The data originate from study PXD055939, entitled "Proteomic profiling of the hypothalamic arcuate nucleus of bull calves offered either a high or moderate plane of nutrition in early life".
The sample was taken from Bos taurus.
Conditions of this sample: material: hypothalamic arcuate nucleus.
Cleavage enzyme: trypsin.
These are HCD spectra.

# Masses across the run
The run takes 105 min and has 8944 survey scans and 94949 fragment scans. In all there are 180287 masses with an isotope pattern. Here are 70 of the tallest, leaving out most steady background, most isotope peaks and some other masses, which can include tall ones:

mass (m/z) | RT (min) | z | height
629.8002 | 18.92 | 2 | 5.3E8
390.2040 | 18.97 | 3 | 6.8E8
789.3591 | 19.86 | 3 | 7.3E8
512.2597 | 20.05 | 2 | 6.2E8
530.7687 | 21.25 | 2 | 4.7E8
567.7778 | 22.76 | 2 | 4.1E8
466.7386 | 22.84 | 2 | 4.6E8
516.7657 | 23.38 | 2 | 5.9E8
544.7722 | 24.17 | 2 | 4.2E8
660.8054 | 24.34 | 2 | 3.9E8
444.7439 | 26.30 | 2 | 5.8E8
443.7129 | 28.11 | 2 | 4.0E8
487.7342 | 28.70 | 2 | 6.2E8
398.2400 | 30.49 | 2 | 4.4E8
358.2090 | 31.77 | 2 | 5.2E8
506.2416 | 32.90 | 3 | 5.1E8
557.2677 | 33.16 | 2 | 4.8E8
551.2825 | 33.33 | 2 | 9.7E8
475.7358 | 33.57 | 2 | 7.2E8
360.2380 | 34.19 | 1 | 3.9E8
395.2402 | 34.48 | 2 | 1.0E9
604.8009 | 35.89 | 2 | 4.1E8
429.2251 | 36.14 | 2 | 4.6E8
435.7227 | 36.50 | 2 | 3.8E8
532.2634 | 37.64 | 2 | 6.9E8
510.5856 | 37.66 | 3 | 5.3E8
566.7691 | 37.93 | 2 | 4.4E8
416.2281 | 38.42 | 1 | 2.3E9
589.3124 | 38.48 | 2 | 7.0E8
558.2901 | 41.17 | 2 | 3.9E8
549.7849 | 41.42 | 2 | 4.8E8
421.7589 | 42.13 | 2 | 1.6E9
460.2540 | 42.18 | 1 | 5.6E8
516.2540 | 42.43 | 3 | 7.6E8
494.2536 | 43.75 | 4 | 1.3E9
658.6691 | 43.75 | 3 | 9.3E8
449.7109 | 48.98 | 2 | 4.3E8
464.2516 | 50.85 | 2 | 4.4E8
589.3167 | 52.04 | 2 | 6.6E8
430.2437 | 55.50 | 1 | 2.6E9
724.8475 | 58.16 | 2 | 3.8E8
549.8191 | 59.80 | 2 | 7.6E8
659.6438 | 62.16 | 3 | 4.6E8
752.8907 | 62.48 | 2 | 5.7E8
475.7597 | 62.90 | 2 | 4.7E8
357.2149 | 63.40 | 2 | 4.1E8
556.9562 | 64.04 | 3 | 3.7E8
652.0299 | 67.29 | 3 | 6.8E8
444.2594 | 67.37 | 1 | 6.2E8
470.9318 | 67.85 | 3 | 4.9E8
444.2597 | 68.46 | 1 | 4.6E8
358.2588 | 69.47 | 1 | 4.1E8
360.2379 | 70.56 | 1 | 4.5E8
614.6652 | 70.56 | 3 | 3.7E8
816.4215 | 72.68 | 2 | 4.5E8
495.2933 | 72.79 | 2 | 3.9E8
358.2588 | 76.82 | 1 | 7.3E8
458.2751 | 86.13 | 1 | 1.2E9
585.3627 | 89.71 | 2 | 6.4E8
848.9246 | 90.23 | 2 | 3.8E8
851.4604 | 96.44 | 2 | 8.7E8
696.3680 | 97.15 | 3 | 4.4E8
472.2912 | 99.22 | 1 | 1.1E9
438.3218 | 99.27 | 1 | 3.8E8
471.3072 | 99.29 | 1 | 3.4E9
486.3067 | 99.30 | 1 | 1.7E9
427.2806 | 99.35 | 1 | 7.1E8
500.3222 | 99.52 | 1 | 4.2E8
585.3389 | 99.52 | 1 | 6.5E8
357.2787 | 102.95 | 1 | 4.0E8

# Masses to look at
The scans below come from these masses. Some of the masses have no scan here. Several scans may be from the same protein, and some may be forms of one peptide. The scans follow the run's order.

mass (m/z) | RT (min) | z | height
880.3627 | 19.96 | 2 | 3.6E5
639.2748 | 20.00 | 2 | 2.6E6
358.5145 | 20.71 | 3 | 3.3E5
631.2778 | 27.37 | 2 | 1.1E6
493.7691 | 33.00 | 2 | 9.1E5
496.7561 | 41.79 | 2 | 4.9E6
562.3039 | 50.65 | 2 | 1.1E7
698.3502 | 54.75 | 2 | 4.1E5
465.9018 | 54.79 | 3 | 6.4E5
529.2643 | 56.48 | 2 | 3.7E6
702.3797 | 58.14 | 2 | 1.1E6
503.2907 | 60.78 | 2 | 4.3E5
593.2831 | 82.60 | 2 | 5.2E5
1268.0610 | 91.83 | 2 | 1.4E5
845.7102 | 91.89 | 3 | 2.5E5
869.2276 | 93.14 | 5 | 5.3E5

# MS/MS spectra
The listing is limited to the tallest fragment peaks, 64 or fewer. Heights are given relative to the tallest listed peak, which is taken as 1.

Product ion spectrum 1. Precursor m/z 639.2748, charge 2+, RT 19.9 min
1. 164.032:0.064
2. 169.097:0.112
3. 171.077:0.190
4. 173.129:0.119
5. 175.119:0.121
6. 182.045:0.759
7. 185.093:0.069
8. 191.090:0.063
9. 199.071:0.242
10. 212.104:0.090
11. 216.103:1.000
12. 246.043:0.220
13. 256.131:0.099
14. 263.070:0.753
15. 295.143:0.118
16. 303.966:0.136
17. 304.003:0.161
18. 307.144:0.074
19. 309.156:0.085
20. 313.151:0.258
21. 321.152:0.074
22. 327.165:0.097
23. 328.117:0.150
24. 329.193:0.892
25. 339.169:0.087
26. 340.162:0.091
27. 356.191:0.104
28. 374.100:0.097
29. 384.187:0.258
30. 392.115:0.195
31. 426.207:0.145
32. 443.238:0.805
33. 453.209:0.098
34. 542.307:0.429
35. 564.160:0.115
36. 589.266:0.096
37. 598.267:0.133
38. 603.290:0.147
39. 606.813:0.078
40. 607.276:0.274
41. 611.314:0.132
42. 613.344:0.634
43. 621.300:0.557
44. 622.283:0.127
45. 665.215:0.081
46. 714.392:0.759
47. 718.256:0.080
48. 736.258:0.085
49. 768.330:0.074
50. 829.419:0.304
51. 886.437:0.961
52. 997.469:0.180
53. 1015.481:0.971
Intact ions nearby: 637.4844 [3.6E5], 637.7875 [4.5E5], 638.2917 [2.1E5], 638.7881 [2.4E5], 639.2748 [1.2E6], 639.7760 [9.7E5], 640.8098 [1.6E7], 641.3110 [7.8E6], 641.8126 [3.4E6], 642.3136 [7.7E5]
Assignment: DM(+15.99)EGDTAVNPGR, 0.99
Peak labels: 175.119 = y1 | 199.071 = b2-CH4SO | 212.104 = internal NP | 263.070 = b2 | 328.117 = b3-CH4SO | 329.193 = y3 | 374.100 = b3-H2O | 392.115 = b3 | 426.207 = y4-NH3 | 443.238 = y4 | 542.307 = y5 | 564.160 = b5 | 607.276 = parent-CH4SO^2+ | 613.344 = y6 | 665.215 = b6 | 714.392 = y7 | 736.258 = b7 | 829.419 = y8 | 886.437 = y9 | 997.469 = y10-H2O | 1015.481 = y10

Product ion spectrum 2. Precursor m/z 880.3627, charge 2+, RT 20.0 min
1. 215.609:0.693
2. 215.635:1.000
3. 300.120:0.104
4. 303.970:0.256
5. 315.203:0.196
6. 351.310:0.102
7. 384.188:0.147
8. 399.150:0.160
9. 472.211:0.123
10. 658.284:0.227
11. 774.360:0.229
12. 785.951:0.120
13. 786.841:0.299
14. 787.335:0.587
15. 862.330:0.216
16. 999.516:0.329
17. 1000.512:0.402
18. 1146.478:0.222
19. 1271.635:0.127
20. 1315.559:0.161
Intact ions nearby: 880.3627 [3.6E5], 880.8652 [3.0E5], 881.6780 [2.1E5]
Assignment: GPEDSGAGGAGC(+57.02)GGAEDPAK, 0.60; something else, 0.40
Peak labels: 315.203 = y3 | 399.150 = b4 | 1146.478 = y13

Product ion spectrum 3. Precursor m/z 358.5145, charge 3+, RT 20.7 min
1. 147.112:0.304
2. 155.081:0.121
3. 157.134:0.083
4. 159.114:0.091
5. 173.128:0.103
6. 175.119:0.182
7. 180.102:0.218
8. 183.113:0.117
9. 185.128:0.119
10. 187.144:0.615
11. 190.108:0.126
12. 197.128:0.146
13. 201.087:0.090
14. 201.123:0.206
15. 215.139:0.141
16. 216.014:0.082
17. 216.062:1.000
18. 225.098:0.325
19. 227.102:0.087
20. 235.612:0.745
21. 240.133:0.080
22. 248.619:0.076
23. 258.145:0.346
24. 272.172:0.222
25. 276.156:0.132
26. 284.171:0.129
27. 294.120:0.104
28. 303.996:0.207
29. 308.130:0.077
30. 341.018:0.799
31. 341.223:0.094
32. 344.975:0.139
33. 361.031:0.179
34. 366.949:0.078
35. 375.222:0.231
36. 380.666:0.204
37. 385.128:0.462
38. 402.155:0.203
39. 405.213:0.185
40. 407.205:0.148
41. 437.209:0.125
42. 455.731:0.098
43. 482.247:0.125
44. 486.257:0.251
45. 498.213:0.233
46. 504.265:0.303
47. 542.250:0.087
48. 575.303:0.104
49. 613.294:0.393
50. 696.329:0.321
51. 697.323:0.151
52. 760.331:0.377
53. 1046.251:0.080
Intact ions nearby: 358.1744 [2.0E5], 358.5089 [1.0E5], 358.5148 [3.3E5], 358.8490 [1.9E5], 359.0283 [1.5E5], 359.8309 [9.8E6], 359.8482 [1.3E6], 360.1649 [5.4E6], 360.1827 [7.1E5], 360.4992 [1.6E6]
Assignment: VTLM(+15.99)AEEHK, 0.99
Peak labels: 147.112 = y1 | 173.128 = a2 | 183.113 = b2-H2O | 201.123 = b2 | 284.171 = y2 | 380.666 = y6^2+ | 405.213 = y7-CH4SO^2+ | 437.209 = y7^2+ | 542.250 = y4 | 613.294 = y5 | 696.329 = y6-CH4SO | 760.331 = y6
Likely interfering peptide: SHC(+57.02)IAEVEK, charge 3, m/z 358.17; its peaks: 225.098 = b2 | 276.156 = y2 | 375.222 = y3 | 385.128 = b3 | 498.213 = b4 | 504.265 = y4 | 575.303 = y5

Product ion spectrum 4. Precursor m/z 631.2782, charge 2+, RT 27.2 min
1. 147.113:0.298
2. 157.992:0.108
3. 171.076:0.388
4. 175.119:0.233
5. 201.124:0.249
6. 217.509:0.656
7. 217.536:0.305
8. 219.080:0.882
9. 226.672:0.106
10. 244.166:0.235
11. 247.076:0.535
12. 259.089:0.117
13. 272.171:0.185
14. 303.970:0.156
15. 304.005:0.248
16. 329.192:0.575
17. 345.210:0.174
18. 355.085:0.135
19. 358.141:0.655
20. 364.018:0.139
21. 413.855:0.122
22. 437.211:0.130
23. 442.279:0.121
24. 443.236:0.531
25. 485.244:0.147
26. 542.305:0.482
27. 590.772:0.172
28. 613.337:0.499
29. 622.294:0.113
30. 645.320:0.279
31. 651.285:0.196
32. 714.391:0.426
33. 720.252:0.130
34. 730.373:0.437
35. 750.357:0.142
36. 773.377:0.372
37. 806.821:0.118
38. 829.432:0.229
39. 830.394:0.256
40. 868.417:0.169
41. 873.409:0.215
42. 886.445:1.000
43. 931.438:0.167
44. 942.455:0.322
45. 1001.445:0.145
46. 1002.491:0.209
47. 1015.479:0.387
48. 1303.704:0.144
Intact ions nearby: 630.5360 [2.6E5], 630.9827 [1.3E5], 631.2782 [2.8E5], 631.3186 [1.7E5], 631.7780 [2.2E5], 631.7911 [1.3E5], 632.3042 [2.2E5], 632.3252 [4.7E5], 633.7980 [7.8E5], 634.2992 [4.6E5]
Compared with scan 1, the neutral mass is about 15.99 Da lighter. The peaks in common include that scan's y1, y3, y4, y5, y6, y7, y9 and y10. Moved by the same mass: scan 1's b2 to 247.076, b7 to 720.252.
Assignment: DMEGDTAVNPGR, 0.99
Peak labels: 175.119 = y1 | 219.080 = a2 | 247.076 = b2 | 329.192 = y3 | 443.236 = y4 | 542.305 = y5 | 613.337 = y6 | 714.391 = y7 | 720.252 = b7 | 868.417 = y9-H2O | 886.445 = y9 | 1015.479 = y10

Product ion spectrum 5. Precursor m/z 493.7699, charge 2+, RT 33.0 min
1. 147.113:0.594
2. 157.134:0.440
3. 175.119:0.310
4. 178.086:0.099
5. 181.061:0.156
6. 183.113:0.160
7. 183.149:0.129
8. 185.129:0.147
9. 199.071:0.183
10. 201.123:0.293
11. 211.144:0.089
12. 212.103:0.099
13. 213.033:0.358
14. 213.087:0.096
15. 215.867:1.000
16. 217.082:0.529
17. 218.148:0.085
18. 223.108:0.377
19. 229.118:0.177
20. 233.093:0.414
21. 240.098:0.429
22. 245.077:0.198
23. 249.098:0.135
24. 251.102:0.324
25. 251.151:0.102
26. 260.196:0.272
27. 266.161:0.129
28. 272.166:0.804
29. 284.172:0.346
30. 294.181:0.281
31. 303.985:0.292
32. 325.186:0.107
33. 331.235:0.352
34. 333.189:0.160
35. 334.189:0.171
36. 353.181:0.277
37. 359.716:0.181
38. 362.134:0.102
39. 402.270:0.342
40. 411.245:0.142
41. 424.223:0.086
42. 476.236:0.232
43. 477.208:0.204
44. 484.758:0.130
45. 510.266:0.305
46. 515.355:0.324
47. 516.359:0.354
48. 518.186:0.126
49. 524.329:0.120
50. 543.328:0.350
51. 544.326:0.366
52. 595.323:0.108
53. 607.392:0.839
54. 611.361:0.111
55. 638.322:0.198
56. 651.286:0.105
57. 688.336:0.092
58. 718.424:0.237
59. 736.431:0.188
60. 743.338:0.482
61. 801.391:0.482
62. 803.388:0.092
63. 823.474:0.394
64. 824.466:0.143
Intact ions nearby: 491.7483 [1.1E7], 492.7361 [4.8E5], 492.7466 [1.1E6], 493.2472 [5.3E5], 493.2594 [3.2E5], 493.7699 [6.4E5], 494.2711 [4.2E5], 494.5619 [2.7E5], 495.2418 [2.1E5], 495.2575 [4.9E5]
Assignment: YSEPLLHK, 0.99
Peak labels: 147.113 = y1 | 223.108 = a2 | 233.093 = b2-H2O | 251.102 = b2 | 266.161 = y2-H2O | 284.172 = y2 | 359.716 = y6-H2O^2+ | 362.134 = b3-H2O | 484.758 = parent-H2O^2+ | 607.392 = y5 | 718.424 = y6-H2O | 736.431 = y6 | 823.474 = y7

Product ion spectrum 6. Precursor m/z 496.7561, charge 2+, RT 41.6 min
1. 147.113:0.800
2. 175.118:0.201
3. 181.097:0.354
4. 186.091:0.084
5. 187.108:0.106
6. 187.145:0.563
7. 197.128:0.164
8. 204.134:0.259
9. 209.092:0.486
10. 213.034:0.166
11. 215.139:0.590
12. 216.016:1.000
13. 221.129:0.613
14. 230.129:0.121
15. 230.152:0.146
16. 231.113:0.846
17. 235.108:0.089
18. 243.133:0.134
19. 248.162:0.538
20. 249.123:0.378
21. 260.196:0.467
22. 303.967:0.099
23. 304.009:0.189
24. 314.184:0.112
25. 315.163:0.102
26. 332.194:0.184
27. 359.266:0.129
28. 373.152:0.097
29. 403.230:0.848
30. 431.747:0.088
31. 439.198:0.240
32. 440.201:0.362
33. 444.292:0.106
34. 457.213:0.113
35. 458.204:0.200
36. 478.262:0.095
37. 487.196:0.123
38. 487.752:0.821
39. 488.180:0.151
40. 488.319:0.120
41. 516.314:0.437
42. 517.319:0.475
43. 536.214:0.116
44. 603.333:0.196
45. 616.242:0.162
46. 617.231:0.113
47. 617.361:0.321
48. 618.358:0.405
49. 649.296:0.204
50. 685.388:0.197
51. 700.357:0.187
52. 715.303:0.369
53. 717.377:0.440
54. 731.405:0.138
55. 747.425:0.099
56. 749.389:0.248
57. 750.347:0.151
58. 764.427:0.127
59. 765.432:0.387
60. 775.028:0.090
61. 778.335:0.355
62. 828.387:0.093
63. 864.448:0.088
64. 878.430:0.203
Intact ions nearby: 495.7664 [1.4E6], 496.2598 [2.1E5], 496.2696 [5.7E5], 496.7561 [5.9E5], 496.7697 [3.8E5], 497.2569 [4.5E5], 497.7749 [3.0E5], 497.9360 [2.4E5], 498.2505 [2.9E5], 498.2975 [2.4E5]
Assignment: QFNDEVLK, 0.99
Peak labels: 147.113 = y1 | 260.196 = y2 | 359.266 = y3 | 373.152 = b3-NH3 | 487.196 = b4-H2O | 487.752 = parent-H2O^2+ | 488.180 = b4-NH3 | 603.333 = y5 | 616.242 = b5-H2O | 700.357 = y6-NH3 | 715.303 = b6-H2O | 717.377 = y6 | 828.387 = b7-H2O | 864.448 = y7
Likely interfering peptide: EPFTIAQGK, charge 2, m/z 495.77; its peaks: 204.134 = y2 | 332.194 = y3 | 403.230 = y4 | 516.314 = y5 | 617.361 = y6 | 764.427 = y7

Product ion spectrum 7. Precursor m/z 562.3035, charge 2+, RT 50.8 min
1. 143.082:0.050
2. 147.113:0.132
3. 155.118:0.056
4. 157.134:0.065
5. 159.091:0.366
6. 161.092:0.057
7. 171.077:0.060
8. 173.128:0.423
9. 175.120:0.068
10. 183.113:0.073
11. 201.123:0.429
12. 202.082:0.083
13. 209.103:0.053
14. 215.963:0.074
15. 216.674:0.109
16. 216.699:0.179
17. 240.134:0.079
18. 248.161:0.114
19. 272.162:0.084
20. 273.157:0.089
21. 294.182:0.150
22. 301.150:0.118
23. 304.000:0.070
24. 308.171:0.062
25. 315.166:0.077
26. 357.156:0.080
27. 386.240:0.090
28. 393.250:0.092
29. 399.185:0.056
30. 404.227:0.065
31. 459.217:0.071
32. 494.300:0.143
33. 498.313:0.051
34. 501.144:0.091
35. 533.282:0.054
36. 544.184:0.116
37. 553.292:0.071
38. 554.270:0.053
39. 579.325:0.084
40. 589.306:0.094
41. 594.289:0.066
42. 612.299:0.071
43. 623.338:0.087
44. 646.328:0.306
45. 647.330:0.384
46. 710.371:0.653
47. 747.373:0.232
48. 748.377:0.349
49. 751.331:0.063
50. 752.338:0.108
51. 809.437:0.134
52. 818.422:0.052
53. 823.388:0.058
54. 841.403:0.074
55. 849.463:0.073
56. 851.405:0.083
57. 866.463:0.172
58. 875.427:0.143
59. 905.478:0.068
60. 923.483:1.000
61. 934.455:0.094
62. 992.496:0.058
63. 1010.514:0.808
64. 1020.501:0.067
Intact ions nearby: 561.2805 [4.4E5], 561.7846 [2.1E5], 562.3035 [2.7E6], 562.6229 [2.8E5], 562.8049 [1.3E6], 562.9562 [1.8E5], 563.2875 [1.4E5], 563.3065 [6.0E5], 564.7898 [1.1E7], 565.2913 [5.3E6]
Assignment: LSGGVSETVFK, 0.99
Peak labels: 147.113 = y1 | 173.128 = a2 | 183.113 = b2-H2O | 201.123 = b2 | 202.082 = internal SGG | 240.134 = b3-H2O | 294.182 = y2 | 301.150 = internal SGGV | 315.166 = b4 | 393.250 = y3 | 494.300 = y4 | 612.299 = b7-H2O | 623.338 = y5 | 710.371 = y6 | 809.437 = y7 | 866.463 = y8 | 905.478 = y9-H2O | 923.483 = y9 | 992.496 = y10-H2O | 1010.514 = y10

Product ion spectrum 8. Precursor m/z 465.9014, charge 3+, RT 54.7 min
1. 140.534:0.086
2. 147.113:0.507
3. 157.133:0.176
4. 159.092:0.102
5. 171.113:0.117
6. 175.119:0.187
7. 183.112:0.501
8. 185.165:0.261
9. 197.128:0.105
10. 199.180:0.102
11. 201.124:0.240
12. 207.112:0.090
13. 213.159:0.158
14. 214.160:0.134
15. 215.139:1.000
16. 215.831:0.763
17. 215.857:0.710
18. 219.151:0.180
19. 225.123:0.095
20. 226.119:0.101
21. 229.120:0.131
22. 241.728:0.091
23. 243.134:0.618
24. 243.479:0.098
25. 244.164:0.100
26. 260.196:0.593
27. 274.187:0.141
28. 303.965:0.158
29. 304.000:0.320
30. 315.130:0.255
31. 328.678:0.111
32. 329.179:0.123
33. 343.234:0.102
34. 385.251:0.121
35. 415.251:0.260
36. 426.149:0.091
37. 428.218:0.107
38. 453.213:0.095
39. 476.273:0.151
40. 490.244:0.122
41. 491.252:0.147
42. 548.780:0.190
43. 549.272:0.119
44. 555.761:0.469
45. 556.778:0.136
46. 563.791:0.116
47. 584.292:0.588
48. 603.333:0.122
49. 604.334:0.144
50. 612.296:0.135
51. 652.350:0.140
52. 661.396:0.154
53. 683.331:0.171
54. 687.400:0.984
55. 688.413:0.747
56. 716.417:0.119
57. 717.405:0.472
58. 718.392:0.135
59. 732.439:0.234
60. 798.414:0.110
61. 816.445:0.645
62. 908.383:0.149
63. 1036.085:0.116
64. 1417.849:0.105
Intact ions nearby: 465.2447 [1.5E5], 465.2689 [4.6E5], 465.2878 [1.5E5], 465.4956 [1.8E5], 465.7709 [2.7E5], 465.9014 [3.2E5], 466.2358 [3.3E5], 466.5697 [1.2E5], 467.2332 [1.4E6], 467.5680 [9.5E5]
Assignment: EVADRWYSEIK, 0.99
Peak labels: 147.113 = y1 | 159.092 = W immonium | 201.124 = a2 | 229.120 = b2 | 260.196 = y2 | 476.273 = y4 | 491.252 = y7^2+ | 548.780 = y8^2+ | 584.292 = y9^2+

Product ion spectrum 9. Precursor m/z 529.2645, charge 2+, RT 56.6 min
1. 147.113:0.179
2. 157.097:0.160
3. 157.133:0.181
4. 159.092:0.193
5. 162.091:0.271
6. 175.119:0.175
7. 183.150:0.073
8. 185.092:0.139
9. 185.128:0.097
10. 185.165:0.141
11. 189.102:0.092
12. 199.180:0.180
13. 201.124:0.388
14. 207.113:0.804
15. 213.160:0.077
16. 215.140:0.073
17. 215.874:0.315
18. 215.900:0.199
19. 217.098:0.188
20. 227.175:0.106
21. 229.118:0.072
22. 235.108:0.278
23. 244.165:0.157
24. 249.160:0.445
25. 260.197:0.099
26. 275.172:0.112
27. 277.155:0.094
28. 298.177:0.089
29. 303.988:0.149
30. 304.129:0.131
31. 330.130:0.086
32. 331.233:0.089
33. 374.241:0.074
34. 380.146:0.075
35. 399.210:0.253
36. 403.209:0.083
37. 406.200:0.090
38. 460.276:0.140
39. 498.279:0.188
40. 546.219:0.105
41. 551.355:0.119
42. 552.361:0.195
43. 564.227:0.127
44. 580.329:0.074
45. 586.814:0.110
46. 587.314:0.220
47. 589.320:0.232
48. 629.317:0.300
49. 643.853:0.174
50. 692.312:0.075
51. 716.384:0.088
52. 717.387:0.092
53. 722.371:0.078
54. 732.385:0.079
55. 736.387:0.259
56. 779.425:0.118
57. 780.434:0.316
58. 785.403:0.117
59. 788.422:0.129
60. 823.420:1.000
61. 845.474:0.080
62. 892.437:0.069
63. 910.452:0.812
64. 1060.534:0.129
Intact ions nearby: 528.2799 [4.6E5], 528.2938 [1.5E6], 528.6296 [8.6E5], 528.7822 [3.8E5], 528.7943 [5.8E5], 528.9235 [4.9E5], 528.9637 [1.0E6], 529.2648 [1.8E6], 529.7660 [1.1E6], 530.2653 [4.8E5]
Assignment: FSSFEEAIK, 0.99
Peak labels: 147.113 = y1 | 207.113 = a2 | 217.098 = b2-H2O | 235.108 = b2 | 260.197 = y2 | 304.129 = b3-H2O | 330.130 = internal EEA | 331.233 = y3 | 403.209 = y7-H2O^2+ | 460.276 = y4 | 589.320 = y5 | 736.387 = y6 | 823.420 = y7 | 892.437 = y8-H2O | 910.452 = y8

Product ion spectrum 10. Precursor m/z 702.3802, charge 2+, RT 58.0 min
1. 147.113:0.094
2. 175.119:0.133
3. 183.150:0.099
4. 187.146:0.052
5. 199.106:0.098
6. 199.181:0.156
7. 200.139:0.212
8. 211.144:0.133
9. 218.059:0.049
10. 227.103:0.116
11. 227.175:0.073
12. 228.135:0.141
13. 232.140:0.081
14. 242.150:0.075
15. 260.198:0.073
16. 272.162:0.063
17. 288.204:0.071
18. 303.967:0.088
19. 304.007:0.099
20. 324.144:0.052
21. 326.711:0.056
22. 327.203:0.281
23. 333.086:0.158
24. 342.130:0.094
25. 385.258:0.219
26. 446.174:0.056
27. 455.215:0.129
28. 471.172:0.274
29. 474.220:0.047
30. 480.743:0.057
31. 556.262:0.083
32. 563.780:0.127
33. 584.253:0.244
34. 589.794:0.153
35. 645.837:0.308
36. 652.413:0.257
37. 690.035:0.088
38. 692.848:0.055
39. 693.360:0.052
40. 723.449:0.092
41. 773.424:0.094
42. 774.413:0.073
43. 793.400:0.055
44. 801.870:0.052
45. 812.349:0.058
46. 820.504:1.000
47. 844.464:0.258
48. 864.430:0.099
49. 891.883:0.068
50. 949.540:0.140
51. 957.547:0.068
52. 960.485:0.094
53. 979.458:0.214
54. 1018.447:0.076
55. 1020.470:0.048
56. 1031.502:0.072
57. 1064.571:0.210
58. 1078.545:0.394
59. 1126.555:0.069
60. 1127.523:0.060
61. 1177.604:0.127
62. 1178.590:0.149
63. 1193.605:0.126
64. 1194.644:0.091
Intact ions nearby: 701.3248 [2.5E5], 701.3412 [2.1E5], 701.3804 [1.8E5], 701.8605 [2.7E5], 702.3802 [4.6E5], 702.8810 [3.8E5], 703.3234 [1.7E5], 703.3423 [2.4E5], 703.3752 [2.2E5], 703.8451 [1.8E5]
Assignment: LPEDEPAPAVPLR, 0.99
Peak labels: 175.119 = y1 | 183.150 = a2 | 211.144 = b2 | 288.204 = y2 | 326.711 = y6^2+ | 342.130 = internal PED | 385.258 = y3 | 455.215 = b4 | 471.172 = internal PEDE | 556.262 = a5 | 584.253 = b5 | 645.837 = y12^2+ | 652.413 = y6 | 723.449 = y7 | 820.504 = y8 | 949.540 = y9 | 1064.571 = y10 | 1193.605 = y11

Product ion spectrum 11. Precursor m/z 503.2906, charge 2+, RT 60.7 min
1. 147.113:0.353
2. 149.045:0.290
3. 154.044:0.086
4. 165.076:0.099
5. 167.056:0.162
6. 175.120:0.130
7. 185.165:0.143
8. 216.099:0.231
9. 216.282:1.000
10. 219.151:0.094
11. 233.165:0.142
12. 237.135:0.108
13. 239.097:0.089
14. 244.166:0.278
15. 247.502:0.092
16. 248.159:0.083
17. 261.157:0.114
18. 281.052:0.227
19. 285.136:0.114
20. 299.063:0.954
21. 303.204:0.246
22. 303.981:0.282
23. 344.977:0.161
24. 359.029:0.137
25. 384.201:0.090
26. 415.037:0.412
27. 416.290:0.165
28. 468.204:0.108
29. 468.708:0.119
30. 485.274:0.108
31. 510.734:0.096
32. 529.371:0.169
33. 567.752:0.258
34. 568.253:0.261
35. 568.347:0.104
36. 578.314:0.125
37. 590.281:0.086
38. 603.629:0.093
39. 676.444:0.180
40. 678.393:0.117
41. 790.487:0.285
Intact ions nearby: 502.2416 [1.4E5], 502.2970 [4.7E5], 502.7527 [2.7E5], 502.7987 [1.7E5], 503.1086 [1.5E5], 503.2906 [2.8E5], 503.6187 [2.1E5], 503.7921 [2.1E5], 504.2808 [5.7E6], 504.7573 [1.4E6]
Assignment: TNNFIIGVK, 0.99
Peak labels: 147.113 = y1 | 216.099 = b2 | 303.204 = y3 | 416.290 = y4 | 529.371 = y5 | 676.444 = y6 | 790.487 = y7

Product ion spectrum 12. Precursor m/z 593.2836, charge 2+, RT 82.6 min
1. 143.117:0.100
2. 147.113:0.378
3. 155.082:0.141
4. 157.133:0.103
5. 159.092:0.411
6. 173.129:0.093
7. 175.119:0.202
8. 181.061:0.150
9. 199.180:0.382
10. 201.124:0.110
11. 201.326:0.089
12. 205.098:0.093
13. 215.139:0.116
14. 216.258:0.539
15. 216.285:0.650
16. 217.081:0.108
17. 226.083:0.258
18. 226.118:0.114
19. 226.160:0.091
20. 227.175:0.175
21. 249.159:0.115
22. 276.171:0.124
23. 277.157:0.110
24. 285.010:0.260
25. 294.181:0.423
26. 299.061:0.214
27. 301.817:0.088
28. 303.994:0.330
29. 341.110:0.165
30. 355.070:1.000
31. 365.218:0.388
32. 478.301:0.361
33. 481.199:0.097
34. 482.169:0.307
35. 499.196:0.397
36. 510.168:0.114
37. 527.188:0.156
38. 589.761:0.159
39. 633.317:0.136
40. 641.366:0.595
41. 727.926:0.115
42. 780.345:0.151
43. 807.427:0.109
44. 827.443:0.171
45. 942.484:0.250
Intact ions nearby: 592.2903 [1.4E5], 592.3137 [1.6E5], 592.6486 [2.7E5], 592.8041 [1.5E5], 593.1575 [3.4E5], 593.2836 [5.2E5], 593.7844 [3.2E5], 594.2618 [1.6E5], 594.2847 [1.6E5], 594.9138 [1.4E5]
Assignment: ENDWYLAFK, 0.99
Peak labels: 147.113 = y1 | 159.092 = W immonium | 226.083 = b2-H2O | 276.171 = y2-H2O | 277.157 = y2-NH3 | 294.181 = y2 | 341.110 = b3-H2O | 365.218 = y3 | 478.301 = y4 | 527.188 = b4-H2O | 641.366 = y5 | 827.443 = y6

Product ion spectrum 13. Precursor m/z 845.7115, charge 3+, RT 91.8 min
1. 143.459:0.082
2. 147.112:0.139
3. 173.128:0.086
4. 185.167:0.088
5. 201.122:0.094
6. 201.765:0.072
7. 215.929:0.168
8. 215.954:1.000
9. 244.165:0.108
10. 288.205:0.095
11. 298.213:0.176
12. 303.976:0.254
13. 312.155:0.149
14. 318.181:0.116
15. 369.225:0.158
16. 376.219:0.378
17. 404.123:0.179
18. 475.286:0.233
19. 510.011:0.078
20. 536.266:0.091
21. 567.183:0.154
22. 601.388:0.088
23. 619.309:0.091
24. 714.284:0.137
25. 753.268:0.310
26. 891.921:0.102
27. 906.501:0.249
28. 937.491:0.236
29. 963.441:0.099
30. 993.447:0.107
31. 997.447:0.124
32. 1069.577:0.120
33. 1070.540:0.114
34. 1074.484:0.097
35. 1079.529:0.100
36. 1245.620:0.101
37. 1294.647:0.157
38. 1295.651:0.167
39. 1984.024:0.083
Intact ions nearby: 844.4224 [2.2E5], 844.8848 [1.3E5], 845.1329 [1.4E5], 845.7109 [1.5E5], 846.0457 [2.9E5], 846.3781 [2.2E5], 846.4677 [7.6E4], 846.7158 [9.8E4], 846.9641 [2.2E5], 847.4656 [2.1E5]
Assignment: C(+57.02)DQYWPVDGSEEYGNFLVTQK, 0.90
Peak labels: 147.112 = y1 | 312.155 = internal PVD | 376.219 = y3 | 404.123 = b3 | 475.286 = y4 | 567.183 = b4 | 753.268 = b5 | 891.921 = y16^2+ | 906.501 = y8 | 1069.577 = y9

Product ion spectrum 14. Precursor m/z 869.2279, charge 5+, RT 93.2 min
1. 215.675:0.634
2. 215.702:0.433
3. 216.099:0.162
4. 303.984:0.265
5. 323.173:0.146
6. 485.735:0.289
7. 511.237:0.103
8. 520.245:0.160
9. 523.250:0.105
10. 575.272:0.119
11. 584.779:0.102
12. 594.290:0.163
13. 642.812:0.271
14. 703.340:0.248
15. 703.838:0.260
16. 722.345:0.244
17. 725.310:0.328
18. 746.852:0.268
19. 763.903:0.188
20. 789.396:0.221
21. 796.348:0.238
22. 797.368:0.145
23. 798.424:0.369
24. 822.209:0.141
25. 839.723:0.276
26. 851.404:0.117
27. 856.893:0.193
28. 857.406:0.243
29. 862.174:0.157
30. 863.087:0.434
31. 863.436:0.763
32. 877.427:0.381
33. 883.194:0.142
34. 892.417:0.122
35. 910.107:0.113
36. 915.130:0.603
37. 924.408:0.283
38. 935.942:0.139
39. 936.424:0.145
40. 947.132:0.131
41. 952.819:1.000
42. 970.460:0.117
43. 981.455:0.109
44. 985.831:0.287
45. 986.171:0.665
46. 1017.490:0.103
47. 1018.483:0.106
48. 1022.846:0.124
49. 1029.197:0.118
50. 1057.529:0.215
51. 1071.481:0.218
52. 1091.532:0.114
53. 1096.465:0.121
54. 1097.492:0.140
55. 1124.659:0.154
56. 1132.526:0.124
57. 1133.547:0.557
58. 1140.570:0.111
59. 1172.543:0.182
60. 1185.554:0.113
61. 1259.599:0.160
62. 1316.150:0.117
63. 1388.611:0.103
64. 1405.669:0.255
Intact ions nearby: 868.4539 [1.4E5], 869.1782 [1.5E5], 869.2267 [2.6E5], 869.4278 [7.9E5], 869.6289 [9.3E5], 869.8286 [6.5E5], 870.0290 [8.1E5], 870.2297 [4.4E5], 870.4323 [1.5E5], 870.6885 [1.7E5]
Assignment: no confident match

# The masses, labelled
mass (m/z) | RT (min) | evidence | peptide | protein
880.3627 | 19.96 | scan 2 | GPEDSGAGGAGC(+57.02)GGAEDPAK (uncertain) | PITX1, if the peptide is right
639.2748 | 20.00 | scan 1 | DM(+15.99)EGDTAVNPGR | PTPRZ1
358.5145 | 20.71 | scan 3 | VTLM(+15.99)AEEHK | PTPRZ1
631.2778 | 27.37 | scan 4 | DMEGDTAVNPGR | PTPRZ1
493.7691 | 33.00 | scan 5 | YSEPLLHK | PTPRZ1
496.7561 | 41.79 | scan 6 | QFNDEVLK | GLIPR2
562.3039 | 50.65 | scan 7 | LSGGVSETVFK | PTPRZ1
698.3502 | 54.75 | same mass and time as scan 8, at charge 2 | EVADRWYSEIK | GLIPR2
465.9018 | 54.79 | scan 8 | EVADRWYSEIK | GLIPR2
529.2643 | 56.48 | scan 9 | FSSFEEAIK | PTPRZ1
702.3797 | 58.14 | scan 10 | LPEDEPAPAVPLR | GGT7
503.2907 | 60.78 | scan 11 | TNNFIIGVK | GGT7
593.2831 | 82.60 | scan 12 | ENDWYLAFK | MSH2
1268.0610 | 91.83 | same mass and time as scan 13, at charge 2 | C(+57.02)DQYWPVDGSEEYGNFLVTQK | PTPRZ1
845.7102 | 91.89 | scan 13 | C(+57.02)DQYWPVDGSEEYGNFLVTQK | PTPRZ1
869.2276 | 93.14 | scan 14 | unknown | -

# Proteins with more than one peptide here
- Scans 1, 3, 4, 5, 7, 9 and 13: 6 peptides of Receptor-type tyrosine-protein phosphatase zeta (PTPRZ1, F1MGK5). These scans cover residues 112-122, 163-171, 435-446, 1277-1284, 1845-1865 and 2157-2165 of its 2323 residues.
- Scans 6 and 8: 2 peptides of Golgi-associated plant pathogenesis-related protein 1 (GLIPR2, A0AAA9S0R6). These scans cover residues 51-58 and 121-131 of its 197 residues.
- Scans 10 and 11: 2 peptides of Glutathione hydrolase 7 (GGT7, Q0V8L2). These scans cover residues 30-42 and 641-649 of its 662 residues.